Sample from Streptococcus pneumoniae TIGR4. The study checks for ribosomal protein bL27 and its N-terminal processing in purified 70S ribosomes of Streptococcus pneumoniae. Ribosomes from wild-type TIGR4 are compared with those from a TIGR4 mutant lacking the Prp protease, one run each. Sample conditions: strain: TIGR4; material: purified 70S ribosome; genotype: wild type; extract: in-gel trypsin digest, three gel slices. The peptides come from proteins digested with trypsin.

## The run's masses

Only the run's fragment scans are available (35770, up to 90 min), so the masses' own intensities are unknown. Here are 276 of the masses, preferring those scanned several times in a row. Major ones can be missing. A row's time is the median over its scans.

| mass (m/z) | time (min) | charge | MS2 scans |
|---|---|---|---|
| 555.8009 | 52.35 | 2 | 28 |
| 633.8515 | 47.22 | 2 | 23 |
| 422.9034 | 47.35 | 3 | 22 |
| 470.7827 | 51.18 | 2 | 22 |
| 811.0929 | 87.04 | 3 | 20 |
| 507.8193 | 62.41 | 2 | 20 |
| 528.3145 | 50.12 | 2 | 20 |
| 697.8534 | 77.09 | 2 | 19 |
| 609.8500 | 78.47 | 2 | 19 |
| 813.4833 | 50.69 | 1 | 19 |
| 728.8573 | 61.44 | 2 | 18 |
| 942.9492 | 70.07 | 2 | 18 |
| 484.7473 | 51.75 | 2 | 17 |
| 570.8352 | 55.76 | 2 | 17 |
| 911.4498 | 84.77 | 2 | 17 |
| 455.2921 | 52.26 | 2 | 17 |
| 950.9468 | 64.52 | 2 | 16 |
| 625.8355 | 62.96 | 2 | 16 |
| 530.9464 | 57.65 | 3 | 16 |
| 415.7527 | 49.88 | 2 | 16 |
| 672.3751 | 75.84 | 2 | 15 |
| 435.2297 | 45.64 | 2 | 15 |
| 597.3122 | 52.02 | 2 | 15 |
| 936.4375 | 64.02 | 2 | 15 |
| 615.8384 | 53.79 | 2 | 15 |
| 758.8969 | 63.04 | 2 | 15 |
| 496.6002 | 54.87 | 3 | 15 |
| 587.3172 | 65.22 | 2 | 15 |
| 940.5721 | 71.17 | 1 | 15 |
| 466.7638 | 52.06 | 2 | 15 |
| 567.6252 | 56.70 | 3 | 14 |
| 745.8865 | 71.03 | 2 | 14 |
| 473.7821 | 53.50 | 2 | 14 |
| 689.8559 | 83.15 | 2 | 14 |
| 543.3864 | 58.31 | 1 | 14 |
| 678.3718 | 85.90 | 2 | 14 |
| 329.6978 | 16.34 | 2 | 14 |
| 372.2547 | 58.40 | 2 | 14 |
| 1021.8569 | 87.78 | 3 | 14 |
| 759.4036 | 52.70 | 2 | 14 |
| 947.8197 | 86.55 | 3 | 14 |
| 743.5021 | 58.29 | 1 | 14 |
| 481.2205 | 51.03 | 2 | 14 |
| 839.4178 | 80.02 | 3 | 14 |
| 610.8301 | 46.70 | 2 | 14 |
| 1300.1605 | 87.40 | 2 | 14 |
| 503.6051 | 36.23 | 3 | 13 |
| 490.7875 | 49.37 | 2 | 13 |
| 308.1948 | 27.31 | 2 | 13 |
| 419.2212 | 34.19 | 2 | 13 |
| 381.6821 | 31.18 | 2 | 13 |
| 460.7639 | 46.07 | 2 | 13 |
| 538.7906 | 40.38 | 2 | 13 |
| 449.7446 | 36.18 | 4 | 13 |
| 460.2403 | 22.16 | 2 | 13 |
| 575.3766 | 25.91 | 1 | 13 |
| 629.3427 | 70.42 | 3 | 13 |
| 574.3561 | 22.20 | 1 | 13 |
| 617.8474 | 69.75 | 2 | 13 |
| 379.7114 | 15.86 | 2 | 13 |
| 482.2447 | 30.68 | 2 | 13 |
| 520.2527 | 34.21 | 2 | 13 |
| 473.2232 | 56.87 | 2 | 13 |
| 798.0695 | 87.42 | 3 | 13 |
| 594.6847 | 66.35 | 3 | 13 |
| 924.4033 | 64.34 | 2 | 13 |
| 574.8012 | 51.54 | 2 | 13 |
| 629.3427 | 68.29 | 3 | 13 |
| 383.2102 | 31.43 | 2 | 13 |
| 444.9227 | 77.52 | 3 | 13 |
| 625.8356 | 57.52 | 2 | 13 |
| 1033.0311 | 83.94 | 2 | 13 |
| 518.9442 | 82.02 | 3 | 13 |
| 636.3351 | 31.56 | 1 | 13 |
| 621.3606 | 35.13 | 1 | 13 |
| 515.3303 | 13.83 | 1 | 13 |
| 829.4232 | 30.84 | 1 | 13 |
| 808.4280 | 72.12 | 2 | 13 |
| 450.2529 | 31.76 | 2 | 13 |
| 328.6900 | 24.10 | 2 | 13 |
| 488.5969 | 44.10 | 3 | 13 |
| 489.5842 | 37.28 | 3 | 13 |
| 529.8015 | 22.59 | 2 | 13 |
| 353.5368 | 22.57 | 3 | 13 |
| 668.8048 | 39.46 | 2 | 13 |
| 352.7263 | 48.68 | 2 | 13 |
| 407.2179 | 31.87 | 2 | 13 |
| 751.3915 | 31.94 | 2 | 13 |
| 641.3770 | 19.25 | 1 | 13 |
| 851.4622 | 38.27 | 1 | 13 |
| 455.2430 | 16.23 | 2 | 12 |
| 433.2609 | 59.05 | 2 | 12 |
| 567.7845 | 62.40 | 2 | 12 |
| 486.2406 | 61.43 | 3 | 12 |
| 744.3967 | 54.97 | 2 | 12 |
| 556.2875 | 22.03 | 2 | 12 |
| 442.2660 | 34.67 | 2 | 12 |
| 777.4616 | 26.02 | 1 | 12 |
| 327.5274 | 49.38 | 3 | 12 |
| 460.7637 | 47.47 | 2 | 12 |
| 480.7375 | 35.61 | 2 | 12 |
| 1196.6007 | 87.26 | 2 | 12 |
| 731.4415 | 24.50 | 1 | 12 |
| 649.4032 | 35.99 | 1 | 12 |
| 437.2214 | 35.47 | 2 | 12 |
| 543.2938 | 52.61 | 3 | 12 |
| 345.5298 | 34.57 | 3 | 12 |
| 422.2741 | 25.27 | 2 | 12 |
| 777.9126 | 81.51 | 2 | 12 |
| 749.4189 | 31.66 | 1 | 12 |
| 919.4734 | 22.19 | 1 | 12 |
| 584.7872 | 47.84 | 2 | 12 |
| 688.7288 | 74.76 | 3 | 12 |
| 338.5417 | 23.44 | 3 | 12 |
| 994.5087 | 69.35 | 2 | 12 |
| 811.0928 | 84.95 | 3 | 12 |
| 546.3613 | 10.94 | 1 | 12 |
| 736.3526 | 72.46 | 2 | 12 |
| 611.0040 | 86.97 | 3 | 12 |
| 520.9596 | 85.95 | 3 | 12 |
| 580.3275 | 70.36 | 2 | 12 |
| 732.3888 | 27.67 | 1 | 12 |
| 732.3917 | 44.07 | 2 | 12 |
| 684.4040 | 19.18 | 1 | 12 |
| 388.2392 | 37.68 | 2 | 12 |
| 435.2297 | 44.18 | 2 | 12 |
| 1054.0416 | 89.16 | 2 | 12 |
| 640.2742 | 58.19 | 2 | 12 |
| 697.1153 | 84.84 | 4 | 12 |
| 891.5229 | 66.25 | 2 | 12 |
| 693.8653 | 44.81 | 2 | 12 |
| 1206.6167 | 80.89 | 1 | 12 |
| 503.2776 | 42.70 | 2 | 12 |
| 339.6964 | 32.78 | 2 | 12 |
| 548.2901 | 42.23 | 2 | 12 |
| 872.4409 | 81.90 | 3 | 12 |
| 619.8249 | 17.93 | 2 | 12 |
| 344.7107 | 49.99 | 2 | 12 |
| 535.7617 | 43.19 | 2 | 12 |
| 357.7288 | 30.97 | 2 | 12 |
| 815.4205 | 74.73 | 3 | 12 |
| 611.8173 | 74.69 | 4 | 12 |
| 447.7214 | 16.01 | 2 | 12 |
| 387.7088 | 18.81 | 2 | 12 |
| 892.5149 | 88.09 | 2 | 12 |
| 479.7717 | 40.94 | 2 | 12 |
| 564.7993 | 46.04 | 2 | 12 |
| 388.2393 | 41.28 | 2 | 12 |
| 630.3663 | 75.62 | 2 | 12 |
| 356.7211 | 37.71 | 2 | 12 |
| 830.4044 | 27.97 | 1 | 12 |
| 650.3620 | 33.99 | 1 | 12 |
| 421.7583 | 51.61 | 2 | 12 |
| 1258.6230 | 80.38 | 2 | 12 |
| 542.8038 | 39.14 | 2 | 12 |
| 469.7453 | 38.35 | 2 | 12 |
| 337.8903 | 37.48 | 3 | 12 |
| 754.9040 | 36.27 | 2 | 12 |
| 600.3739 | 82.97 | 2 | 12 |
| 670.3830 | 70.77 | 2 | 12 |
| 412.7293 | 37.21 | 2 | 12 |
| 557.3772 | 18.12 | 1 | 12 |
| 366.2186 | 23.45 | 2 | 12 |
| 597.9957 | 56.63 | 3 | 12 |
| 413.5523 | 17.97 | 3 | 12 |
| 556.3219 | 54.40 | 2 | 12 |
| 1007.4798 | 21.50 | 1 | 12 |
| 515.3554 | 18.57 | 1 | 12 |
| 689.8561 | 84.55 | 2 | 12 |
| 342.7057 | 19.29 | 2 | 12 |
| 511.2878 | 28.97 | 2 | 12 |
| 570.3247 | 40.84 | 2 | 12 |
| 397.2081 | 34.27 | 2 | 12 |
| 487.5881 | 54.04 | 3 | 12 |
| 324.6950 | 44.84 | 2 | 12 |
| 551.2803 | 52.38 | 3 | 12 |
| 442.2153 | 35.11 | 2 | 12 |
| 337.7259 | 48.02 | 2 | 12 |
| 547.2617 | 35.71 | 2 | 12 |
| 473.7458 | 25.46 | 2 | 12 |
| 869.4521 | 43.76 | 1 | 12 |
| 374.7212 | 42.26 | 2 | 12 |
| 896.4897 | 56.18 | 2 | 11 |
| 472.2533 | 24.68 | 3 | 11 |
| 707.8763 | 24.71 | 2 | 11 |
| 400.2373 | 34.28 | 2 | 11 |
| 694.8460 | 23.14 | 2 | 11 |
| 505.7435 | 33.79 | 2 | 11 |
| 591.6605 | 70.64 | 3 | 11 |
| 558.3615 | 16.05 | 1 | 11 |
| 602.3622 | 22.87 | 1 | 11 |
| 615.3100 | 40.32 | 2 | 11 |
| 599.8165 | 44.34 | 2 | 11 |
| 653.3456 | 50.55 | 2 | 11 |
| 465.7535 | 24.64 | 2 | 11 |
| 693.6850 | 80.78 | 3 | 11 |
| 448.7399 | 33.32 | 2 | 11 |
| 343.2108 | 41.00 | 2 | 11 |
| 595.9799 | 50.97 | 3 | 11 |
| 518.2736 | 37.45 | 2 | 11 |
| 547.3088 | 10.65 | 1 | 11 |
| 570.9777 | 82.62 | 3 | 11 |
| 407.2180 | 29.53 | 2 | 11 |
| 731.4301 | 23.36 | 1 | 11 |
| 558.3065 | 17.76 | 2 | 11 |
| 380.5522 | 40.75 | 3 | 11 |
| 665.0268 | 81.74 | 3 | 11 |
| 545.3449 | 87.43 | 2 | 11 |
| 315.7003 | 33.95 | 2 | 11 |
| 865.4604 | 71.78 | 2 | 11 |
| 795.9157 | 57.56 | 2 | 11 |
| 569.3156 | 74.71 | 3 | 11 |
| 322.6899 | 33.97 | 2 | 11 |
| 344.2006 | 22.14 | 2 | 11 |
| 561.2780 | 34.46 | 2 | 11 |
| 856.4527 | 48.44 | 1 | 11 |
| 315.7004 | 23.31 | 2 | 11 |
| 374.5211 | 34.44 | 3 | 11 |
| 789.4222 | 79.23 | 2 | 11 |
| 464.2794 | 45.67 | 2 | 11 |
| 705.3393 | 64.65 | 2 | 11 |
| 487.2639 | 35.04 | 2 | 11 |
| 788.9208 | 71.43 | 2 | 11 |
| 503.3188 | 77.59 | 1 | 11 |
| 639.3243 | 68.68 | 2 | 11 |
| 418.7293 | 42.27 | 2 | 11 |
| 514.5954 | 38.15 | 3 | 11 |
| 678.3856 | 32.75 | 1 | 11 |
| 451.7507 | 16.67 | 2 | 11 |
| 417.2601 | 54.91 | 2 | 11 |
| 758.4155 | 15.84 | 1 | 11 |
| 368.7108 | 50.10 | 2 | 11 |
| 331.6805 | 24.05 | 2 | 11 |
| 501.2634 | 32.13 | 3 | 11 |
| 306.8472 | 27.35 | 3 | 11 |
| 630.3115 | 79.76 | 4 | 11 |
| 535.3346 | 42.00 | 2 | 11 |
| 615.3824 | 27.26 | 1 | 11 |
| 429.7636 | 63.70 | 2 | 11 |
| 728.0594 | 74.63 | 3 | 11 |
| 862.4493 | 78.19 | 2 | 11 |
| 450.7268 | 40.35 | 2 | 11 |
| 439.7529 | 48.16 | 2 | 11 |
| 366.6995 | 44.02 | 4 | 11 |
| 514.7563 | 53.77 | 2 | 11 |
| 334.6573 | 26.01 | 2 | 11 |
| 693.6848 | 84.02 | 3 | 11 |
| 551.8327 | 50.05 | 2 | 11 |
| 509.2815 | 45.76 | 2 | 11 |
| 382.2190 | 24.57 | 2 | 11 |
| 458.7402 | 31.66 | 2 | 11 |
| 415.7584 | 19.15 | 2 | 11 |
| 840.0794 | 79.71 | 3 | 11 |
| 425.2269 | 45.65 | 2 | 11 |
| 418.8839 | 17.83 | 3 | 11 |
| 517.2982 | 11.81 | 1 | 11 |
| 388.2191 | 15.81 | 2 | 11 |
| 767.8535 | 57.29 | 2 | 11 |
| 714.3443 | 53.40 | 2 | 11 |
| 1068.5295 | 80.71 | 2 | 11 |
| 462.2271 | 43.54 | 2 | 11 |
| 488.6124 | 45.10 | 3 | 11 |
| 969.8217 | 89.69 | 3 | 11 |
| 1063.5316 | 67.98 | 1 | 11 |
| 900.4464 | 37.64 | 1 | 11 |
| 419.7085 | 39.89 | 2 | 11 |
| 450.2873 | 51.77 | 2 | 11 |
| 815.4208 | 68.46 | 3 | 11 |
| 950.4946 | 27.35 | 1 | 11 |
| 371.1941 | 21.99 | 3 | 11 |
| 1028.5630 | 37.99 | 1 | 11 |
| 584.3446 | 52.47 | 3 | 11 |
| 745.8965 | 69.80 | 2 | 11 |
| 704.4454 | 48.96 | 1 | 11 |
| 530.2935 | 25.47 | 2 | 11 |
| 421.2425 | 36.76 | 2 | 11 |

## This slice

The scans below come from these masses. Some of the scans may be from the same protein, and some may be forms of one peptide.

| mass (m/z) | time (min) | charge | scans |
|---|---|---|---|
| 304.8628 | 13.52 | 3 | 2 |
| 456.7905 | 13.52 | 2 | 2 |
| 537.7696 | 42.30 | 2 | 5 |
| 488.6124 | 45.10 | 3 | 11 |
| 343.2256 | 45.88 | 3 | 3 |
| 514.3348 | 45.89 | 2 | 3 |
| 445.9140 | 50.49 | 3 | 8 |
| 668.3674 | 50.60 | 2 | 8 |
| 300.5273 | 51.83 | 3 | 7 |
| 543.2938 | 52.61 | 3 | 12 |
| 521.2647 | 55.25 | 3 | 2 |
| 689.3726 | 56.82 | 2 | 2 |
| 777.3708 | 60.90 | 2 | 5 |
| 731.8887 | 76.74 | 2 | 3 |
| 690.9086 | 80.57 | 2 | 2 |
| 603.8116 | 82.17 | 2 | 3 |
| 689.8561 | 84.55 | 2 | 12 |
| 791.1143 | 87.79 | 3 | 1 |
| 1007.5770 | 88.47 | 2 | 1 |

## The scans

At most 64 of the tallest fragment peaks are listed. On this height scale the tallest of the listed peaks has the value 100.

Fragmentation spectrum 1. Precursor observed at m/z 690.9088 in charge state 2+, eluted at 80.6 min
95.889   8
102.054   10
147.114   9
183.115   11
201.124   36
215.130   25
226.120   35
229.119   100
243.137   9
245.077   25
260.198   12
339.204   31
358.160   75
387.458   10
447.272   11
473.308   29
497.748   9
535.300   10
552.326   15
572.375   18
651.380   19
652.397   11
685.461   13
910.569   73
Labelled peaks: imm(E) (102.054); y1 (147.114); a2 (201.124); int(PQ) (226.120); b2 (229.119); int(DE) (245.077); y2 (260.198); int(LPQ) (339.204); b3 (358.160); y8-NH3^2+ (447.272); y4 (473.308); y5 (572.375); int(PQLVNV) (651.380); y6 (685.461); y8 (910.569)
Rank 1: LDELPQLVNVLK (99%)

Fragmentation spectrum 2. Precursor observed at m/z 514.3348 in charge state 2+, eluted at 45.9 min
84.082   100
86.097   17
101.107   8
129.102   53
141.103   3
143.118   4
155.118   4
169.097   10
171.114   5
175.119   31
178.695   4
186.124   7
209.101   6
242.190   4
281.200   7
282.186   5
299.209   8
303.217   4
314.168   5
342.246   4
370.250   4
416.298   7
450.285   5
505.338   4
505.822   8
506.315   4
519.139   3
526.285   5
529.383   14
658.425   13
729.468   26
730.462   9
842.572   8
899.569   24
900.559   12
Labelled peaks: imm(K-NH3) (84.082); imm(L/I) (86.097); a1 (101.107); int(GI-CO) (143.118); b2-NH3 (169.097); int(GI) (171.114); y1 (175.119); b2 (186.124); b3-H2O (281.200); b3-NH3 (282.186); b3 (299.209); y2 (303.217); b4 (370.250); y3 (416.298); y8^2+ (450.285); parent-NH3^2+ (505.822); y4 (529.383); y5 (658.425); y6 (729.468); y8 (899.569)
Rank 1: KGIAEILKR (99%)

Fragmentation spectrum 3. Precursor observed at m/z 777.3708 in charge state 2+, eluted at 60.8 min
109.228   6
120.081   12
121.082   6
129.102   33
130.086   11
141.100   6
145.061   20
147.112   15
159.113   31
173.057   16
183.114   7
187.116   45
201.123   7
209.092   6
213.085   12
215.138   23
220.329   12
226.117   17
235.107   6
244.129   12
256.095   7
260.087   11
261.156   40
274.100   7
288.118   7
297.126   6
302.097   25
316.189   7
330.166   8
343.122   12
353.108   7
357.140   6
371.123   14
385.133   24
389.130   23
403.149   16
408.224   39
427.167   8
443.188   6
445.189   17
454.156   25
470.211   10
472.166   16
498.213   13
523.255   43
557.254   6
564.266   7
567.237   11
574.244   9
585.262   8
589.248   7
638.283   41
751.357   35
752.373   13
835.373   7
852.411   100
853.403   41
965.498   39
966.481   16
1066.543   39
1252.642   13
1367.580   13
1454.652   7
Labelled peaks: y1-H2O (129.102); y1-NH3 (130.086); y1 (147.112); b2-H2O (226.117); b2 (244.129); int(DTI) (330.166); b5 (589.248); y7 (852.411); y8 (965.498); y9 (1066.543)
Rank 1: KDEDTIISQM(+15.99)TEK (80%)

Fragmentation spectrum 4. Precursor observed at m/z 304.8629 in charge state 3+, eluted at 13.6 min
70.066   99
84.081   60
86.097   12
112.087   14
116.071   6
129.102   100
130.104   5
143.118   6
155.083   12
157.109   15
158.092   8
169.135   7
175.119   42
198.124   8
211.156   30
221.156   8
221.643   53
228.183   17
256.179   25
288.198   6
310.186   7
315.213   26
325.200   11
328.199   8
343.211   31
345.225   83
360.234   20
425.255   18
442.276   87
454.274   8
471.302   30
Labelled peaks: imm(P) (70.066); imm(K-NH3) (84.081); imm(L/I) (86.097); imm(R-NH3) (112.087); int(PG) (155.083); y1-H2O (157.109); y1-NH3 (158.092); y1 (175.119); y4^2+ (221.643); a2 (228.183); b2 (256.179); y2 (288.198); a3 (315.213); b3-H2O (325.200); y3-NH3 (328.199); b3 (343.211); y3 (345.225); y4-NH3 (425.255); y4 (442.276); b4-NH3 (454.274); b4 (471.302)
Rank 1: RVSKPGLR (99%)

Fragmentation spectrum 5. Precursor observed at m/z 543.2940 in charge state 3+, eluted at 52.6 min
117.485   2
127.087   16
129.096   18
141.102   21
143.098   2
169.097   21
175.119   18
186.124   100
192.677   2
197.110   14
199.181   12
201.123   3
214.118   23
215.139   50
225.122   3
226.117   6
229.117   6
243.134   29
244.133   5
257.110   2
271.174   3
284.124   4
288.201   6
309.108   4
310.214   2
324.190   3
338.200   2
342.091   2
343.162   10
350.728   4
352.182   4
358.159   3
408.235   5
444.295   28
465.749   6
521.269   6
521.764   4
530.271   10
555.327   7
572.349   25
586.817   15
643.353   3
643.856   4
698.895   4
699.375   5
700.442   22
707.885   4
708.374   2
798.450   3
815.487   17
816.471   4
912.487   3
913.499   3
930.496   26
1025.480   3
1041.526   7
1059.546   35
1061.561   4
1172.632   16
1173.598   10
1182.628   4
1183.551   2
Labelled peaks: y1 (175.119); a2 (186.124); int(VE-CO) (201.123); b2 (214.118); int(EI-CO) (215.139); int(EI-H2O) (225.122); int(VE) (229.117); int(EI) (243.134); y2-NH3 (271.174); y2 (288.201); b3 (343.162); y6^2+ (350.728); int(IED) (358.159); y7^2+ (408.235); y4 (444.295); y8^2+ (465.749); y9-H2O^2+ (521.269); y9-NH3^2+ (521.764); y9^2+ (530.271); y5-NH3 (555.327); y5 (572.349); y10^2+ (586.817); y11^2+ (643.353); y11^2+ isotope (643.856); y12-NH3^2+ (699.375); y6 (700.442); y12^2+ (707.885); y7-NH3 (798.450); y7 (815.487); y8-H2O (912.487); y8 (930.496); y9-H2O (1041.526); y9 (1059.546); y10 (1172.632)
Rank 1: NVEIIEDDKQGVIR (99%)

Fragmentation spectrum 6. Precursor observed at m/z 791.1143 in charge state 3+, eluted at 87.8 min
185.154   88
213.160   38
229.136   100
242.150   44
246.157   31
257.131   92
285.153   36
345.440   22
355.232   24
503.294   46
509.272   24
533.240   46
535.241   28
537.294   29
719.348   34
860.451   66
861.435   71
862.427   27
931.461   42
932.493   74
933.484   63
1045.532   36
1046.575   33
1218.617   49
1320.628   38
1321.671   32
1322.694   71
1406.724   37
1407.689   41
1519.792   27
Labelled peaks: b2 (213.160); y2 (246.157); y4 (503.294); y11 (1218.617); y13 (1406.724); y14 (1519.792)
Rank 1: VLNGLGIAILSTSEGLLTDKEAR isolated at M+1 (90%)

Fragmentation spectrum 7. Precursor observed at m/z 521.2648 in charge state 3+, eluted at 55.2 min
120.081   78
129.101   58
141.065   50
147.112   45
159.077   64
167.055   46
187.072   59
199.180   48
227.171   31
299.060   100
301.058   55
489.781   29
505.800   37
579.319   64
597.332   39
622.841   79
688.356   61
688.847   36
Labelled peaks: imm(F) (120.081); a2 (159.077); b2 (187.072); y9^2+ (505.800); y10^2+ (579.319); y5 (597.332); y11^2+ (622.841); y12^2+ (688.356)
Rank 1: GEMSFVGTRPEVPR (90%)

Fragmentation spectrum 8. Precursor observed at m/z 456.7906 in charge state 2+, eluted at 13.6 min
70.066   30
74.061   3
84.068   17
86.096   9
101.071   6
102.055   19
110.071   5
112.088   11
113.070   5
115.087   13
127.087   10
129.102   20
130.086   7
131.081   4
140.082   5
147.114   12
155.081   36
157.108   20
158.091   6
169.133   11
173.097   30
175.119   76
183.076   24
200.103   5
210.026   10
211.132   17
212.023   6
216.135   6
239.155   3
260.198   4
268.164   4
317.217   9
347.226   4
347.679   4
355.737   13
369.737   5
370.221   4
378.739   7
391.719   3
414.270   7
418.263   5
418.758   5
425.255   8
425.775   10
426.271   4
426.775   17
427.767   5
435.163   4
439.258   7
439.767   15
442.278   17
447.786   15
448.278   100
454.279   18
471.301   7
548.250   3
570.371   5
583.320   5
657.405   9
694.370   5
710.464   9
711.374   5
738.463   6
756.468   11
Same neutral mass as scan 4, in a different charge state and at about the same time. Shared peaks include scan 4's b4, y1 and y4.
Labelled peaks: imm(P) (70.066); imm(L/I) (86.096); imm(R-NH3) (112.088); int(PG-CO) (127.087); int(PG) (155.081); y1-H2O (157.108); y1-NH3 (158.091); y1 (175.119); int(SK) (216.135); b2-NH3 (239.155); int(PGL) (268.164); b7^2+ (369.737); y7-NH3^2+ (370.221); y7^2+ (378.739); y4-NH3 (425.255); y4 (442.278); parent-H2O^2+ (447.786); parent-NH3^2+ (448.278); b4-NH3 (454.279); b4 (471.301); y5 (570.371); y6 (657.405); a7 (710.464); b7 (738.463); y7 (756.468)
Rank 1: RVSKPGLR (99%)

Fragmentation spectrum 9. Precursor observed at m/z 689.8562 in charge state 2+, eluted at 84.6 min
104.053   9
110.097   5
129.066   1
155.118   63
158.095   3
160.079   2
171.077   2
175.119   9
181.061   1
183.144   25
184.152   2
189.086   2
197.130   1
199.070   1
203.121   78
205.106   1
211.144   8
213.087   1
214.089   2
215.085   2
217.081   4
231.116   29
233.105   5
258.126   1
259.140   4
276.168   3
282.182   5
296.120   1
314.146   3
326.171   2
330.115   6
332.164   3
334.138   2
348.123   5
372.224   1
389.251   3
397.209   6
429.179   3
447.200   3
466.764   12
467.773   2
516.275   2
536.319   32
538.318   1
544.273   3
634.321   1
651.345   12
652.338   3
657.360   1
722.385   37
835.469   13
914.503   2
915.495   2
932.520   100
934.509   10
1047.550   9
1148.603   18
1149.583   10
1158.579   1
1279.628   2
Labelled peaks: imm(M) (104.053); y1-NH3 (158.095); y1 (175.119); int(TD-CO) (189.086); int(TD-H2O) (199.070); a2 (203.121); int(PI) (211.144); int(DP) (213.087); int(TD) (217.081); b2 (231.116); y2-NH3 (259.140); y2 (276.168); int(PIA) (282.182); int(DPI) (326.171); int(MTD-H2O) (330.115); b3 (332.164); int(ADF) (334.138); int(MTD) (348.123); y3-NH3 (372.224); y3 (389.251); int(DPIA) (397.209); b4-H2O (429.179); y8^2+ (466.764); y4 (536.319); int(PIADF) (544.273); y5-NH3 (634.321); y5 (651.345); int(PIADFL) (657.360); y6 (722.385); y7 (835.469); y8-H2O (914.503); y8-NH3 (915.495); y8 (932.520); y9 (1047.550); y10 (1148.603); y11 (1279.628)
Rank 1: VMTDPIADFLTR (99%)

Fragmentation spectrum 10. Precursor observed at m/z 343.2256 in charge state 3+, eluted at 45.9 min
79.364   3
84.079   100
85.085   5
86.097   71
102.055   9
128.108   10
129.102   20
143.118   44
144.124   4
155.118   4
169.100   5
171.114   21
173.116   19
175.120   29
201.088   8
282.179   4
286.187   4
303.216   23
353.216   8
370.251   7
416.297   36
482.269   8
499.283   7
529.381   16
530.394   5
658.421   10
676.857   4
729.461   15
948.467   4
Same neutral mass as scan 2, in a different charge state and at about the same time. Shared peaks include scan 2's b4, y1, y2, y3, y4, y5 and y6.
Labelled peaks: imm(L/I) (86.097); imm(E) (102.055); int(GI-CO) (143.118); b2-NH3 (169.100); int(GI) (171.114); y1 (175.120); int(AE) (201.088); b3-NH3 (282.179); y2-NH3 (286.187); y2 (303.216); b4-NH3 (353.216); b4 (370.251); y3 (416.297); b5-NH3 (482.269); b5 (499.283); y4 (529.381); y5 (658.421); y6 (729.461)
Rank 1: KGIAEILKR (99%)

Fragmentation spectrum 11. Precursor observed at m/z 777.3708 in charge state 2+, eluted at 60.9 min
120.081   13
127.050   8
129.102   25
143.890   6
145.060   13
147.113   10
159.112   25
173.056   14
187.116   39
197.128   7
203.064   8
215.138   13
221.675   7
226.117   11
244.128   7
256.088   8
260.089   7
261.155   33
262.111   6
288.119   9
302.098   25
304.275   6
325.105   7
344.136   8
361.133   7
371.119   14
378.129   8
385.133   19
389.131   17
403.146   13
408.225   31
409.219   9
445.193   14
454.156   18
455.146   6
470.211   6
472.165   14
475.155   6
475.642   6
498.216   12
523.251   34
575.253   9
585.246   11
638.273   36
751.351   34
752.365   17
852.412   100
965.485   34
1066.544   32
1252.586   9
Labelled peaks: y1-H2O (129.102); y1 (147.113); b2-H2O (226.117); b2 (244.128); int(M(+15.99)TE) (378.129); y7 (852.412); y8 (965.485); y9 (1066.544)
Rank 1: KDEDTIISQM(+15.99)TEK (80%)

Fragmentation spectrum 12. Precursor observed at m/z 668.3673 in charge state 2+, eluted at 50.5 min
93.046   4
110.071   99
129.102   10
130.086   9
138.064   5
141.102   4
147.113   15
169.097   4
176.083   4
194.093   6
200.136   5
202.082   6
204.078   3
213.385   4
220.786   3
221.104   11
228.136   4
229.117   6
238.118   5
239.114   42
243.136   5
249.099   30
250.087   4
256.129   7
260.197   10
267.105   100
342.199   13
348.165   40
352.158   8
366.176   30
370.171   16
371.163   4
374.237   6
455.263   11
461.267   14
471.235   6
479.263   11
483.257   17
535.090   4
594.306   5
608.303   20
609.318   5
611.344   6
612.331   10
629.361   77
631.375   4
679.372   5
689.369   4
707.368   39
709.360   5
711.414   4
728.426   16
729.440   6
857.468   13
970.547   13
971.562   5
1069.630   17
Labelled peaks: imm(H) (110.071); y1-H2O (129.102); y1-NH3 (130.086); int(PA-CO) (141.102); y1 (147.113); int(PA) (169.097); int(SN) (202.082); int(EV) (229.117); int(PAS-H2O) (238.118); a2 (239.114); b2-H2O (249.099); int(PAS) (256.129); y2 (260.197); b2 (267.105); int(EVL) (342.199); b3-H2O (348.165); b3 (366.176); int(PASN) (370.171); y3 (374.237); y4 (461.267); b4 (479.263); int(PASNI) (483.257); b5 (608.303); y6-H2O (611.344); y6-NH3 (612.331); y6 (629.361); a6 (679.372); b6-H2O (689.369); b6 (707.368); y7-NH3 (711.414); y7 (728.426); y8 (857.468); y9 (970.547); y10 (1069.630)
Rank 1: HEVLEVPASNIK (99%)

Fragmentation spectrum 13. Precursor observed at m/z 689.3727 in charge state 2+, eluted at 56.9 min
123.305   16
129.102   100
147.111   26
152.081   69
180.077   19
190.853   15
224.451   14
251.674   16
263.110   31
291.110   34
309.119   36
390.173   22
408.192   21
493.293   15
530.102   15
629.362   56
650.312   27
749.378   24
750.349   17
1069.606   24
Relative to scan 12, this peptide measures about 42.01 Da heavier. Recurring here: scan 12's y1, y6 and y10. Shifted by that mass: scan 12's b2 to 309.119, b3 to 408.192, b5 to 650.312, b6 to 749.378.
Labelled peaks: y1-H2O (129.102); y1 (147.111); a1 (152.081); b1 (180.077); b2-H2O (291.110); b2 (309.119); b3-H2O (390.173); b3 (408.192); y6 (629.362); b5 (650.312); b6 (749.378); y10 (1069.606)
Rank 1: (+42.01)-HEVLEVPASNIK (75%)

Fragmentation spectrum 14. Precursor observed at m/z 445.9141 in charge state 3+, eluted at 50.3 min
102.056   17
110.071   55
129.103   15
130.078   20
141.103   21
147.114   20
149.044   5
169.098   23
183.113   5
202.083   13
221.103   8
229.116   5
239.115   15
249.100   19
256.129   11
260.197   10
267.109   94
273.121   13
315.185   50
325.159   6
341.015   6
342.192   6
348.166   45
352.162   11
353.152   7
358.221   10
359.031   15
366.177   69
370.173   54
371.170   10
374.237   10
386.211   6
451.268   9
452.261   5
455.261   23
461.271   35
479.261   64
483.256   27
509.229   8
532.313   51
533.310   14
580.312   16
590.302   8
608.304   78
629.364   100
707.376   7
Same neutral mass as scan 12, in a different charge state and at about the same time. Shared peaks include scan 12's b4, b5, b6, y1, y2, y3, y4 and y6.
Labelled peaks: imm(E) (102.056); imm(H) (110.071); y1-H2O (129.103); int(PA-CO) (141.103); y1 (147.114); int(PA) (169.098); int(SN) (202.083); int(EV) (229.116); a2 (239.115); b2-H2O (249.100); int(PAS) (256.129); y2 (260.197); b2 (267.109); int(ASN) (273.121); y6^2+ (315.185); b3-H2O (348.166); b3 (366.177); int(PASN) (370.173); y3 (374.237); a4 (451.268); y4 (461.271); b4 (479.261); int(PASNI) (483.256); y5 (532.313); a5 (580.312); b5 (608.304); y6 (629.364); b6 (707.376)
Rank 1: HEVLEVPASNIK (99%)

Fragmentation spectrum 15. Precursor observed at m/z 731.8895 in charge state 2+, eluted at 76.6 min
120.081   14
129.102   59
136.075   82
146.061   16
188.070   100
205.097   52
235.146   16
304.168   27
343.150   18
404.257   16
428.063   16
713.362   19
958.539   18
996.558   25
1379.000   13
Labelled peaks: imm(Y) (136.075); y1 (205.097); y2 (304.168); b7 (713.362); b10 (996.558)
Rank 1: QKNVGGEVIAYVW (90%)

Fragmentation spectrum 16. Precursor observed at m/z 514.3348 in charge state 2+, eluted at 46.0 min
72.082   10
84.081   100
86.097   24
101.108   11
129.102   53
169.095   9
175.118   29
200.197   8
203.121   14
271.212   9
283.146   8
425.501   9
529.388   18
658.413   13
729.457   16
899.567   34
The same precursor as scan 2 and at about the same time. The peaks in common include scan 2's y1, y4, y5, y6 and y8.
Labelled peaks: imm(K-NH3) (84.081); imm(L/I) (86.097); a1 (101.108); b2-NH3 (169.095); y1 (175.118); a3 (271.212); y4 (529.388); y5 (658.413); y6 (729.457); y8 (899.567)
Rank 1: KGIAEILKR (99%)

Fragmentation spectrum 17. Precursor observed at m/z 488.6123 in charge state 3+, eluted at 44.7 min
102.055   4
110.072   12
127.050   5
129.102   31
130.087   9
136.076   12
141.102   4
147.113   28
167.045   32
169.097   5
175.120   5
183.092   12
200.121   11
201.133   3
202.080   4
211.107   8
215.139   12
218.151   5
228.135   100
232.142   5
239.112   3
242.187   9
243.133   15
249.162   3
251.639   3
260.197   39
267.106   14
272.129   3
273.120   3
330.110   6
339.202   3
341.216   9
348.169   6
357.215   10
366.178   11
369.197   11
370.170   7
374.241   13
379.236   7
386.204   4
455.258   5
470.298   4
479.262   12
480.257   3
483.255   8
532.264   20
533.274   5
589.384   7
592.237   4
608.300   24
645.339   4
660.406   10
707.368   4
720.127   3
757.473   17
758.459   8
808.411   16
Compared with scan 14, this peptide measures about 128.09 Da heavier. Recurring here: scan 14's b2, b3, b4, b5, b6 and y1. Moved by the same mass, divided by the ion's charge: scan 14's y5 to 660.406 (y6 here), y6^2+ to 379.236 (y7^2+ here).
Labelled peaks: imm(E) (102.055); imm(H) (110.072); y1-H2O (129.102); y1-NH3 (130.087); y1 (147.113); a2 (239.112); b2 (267.106); int(ASN) (273.120); b3-H2O (348.169); b3 (366.178); int(PASN) (370.170); y7^2+ (379.236); int(ASNI) (386.204); b4 (479.262); int(PASNI) (483.255); b5 (608.300); y6 (660.406); b6 (707.368)
Rank 1: HEVLEVPASNIKK (99%)

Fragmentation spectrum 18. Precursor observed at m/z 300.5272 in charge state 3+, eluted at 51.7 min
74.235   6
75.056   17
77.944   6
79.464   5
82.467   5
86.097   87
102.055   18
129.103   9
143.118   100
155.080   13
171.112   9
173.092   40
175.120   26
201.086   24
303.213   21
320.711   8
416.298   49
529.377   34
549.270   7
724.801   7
Relative to scan 10, the neutral mass is about 128.10 Da lighter. Recurring here: that scan's y1, y2, y3 and y4.
Labelled peaks: imm(L/I) (86.097); imm(E) (102.055); a2 (143.118); b2 (171.112); int(AE-CO) (173.092); y1 (175.120); int(AE) (201.086); y2 (303.213); y5-H2O^2+ (320.711); y3 (416.298); y4 (529.377)
Rank 1: GIAEILKR (99%)

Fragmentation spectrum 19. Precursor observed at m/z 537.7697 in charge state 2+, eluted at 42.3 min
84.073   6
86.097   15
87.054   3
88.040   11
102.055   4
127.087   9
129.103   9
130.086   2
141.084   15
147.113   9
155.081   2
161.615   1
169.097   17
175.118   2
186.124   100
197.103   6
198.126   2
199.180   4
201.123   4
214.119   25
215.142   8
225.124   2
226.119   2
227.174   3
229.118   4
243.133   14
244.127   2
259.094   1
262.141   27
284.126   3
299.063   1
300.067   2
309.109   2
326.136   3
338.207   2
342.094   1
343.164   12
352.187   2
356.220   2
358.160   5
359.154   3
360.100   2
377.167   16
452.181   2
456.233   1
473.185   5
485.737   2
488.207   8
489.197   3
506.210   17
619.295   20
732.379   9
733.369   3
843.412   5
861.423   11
Compared with scan 5, this peptide measures about 553.34 Da lighter. Shared peaks include that scan's b2 and b3. Shifted by that mass: scan 5's y8 to 377.167 (y3 here), y9 to 506.210 (y4 here), y10 to 619.295 (y5 here).
Labelled peaks: imm(L/I) (86.097); a1 (87.054); imm(D) (88.040); imm(E) (102.055); y1-H2O (129.103); y1-NH3 (130.086); y1 (147.113); a2 (186.124); int(II-CO) (199.180); int(VE-CO) (201.123); b2 (214.119); int(EI-H2O) (225.124); int(II) (227.174); int(VE) (229.118); int(EI) (243.133); y2-H2O (244.127); y2 (262.141); b3-NH3 (326.136); int(EII-H2O) (338.207); b3 (343.164); int(EII) (356.220); int(IED) (358.160); y3-H2O (359.154); y3 (377.167); y4 (506.210); y5 (619.295); y6 (732.379); y7-H2O (843.412); y7 (861.423)
Rank 1: NVEIIEDDK (99%)

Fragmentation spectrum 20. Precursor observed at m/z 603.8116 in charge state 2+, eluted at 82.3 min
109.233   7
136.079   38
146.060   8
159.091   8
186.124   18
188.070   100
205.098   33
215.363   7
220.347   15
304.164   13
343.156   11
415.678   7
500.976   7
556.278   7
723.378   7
Labelled peaks: imm(W) (159.091); a2 (186.124); y1 (205.098); y2 (304.164); b6 (556.278); b8-NH3 (723.378)
Rank 1: NVGGEVIAYVW (90%)

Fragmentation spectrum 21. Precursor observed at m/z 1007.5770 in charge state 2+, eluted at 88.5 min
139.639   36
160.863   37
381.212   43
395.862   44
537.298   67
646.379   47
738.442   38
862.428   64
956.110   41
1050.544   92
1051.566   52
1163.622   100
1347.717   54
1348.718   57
Labelled peaks: b6-NH3 (537.298); y6 (646.379); b8 (738.442); y10 (1050.544); y11 (1163.622); y13 (1347.717); y13 isotope (1348.718)
Rank 1: VLNGLGIAILSTSEGLLTDK (90%)

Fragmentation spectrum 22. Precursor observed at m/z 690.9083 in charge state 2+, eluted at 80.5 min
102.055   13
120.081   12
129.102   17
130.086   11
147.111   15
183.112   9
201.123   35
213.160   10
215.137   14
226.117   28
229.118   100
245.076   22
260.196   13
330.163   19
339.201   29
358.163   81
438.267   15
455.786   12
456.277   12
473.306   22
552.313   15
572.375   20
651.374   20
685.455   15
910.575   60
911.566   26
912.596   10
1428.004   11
The same precursor as scan 1 and at about the same time. Shared peaks include scan 1's b2, b3, y1, y2, y4, y5, y6 and y8.
Labelled peaks: imm(E) (102.055); y1-H2O (129.102); y1-NH3 (130.086); y1 (147.111); a2 (201.123); int(LV) (213.160); int(PQ) (226.117); b2 (229.118); int(DE) (245.076); y2 (260.196); a3 (330.163); int(LPQ) (339.201); b3 (358.163); int(PQLV) (438.267); y8^2+ (455.786); y4-NH3 (456.277); y4 (473.306); int(PQLVN) (552.313); y5 (572.375); y6 (685.455); y8 (910.575)
Rank 1: LDELPQLVNVLK (99%)

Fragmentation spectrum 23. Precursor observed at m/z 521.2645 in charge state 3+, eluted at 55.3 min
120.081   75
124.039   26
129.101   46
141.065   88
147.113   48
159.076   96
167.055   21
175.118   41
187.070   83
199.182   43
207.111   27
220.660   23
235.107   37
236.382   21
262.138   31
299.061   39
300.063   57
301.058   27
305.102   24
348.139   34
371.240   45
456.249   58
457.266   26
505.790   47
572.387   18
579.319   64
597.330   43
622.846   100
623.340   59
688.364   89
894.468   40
Same precursor as scan 7 and at about the same time. Shared peaks include scan 7's b2, y5, y9^2+, y10^2+, y11^2+ and y12^2+.
Labelled peaks: imm(F) (120.081); a2 (159.076); y1 (175.118); b2 (187.070); int(SF-CO) (207.111); int(SF) (235.107); y3 (371.240); y8^2+ (456.249); y9^2+ (505.790); y10^2+ (579.319); y5 (597.330); y11^2+ (622.846); y12^2+ (688.364); y8-NH3 (894.468)
Rank 1: GEMSFVGTRPEVPR (99%)

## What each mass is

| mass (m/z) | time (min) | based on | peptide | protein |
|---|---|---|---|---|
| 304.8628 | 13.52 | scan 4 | RVSKPGLR | rpsH |
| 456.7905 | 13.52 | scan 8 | RVSKPGLR | rpsH |
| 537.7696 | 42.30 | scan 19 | NVEIIEDDK | rpsH |
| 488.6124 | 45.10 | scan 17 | HEVLEVPASNIKK | rpsH |
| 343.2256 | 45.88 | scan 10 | KGIAEILKR | rpsH |
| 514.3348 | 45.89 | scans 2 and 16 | KGIAEILKR | rpsH |
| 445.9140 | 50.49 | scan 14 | HEVLEVPASNIK | rpsH |
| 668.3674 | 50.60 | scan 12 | HEVLEVPASNIK | rpsH |
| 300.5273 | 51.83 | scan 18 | GIAEILKR | rpsH |
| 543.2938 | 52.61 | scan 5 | NVEIIEDDKQGVIR | rpsH |
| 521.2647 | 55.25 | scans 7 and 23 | GEMSFVGTRPEVPR | Glycosyl transferase (A0A0H2URP3) |
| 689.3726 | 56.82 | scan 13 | (+42.01)-HEVLEVPASNIK (uncertain) | rpsH, if the peptide is right |
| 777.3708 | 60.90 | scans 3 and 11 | KDEDTIISQM(+15.99)TEK (uncertain) | Glycosyl transferase (A0A0H2URP3), if the peptide is right |
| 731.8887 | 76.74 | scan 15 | QKNVGGEVIAYVW | rpsH |
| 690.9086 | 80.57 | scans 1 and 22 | LDELPQLVNVLK | Glycosyl transferase (A0A0H2URP3) |
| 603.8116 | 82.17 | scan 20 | NVGGEVIAYVW | rpsH |
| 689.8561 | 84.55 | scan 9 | VMTDPIADFLTR | rpsH |
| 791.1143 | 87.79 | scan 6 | VLNGLGIAILSTSEGLLTDKEAR isolated at M+1 | rpsH |
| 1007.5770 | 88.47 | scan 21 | VLNGLGIAILSTSEGLLTDK | rpsH |

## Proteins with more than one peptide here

- Scans 1, 7, 22 and 23: 2 peptides of Glycosyl transferase (SP_1838, A0A0H2URP3). These scans cover residues 120-145 of its 230 residues. Scans 3 and 11 may belong here too.
- Scans 2, 4, 5, 6, 8, 9, 10, 12, 14, 15, 16, 17, 18, 19, 20 and 21: 12 peptides of Small ribosomal subunit protein uS8 (rpsH, P66632). These scans cover residues 2-13, 22-42, 48-61, 79-86 and 97-132 of its 132 residues. Scan 13 may belong here too.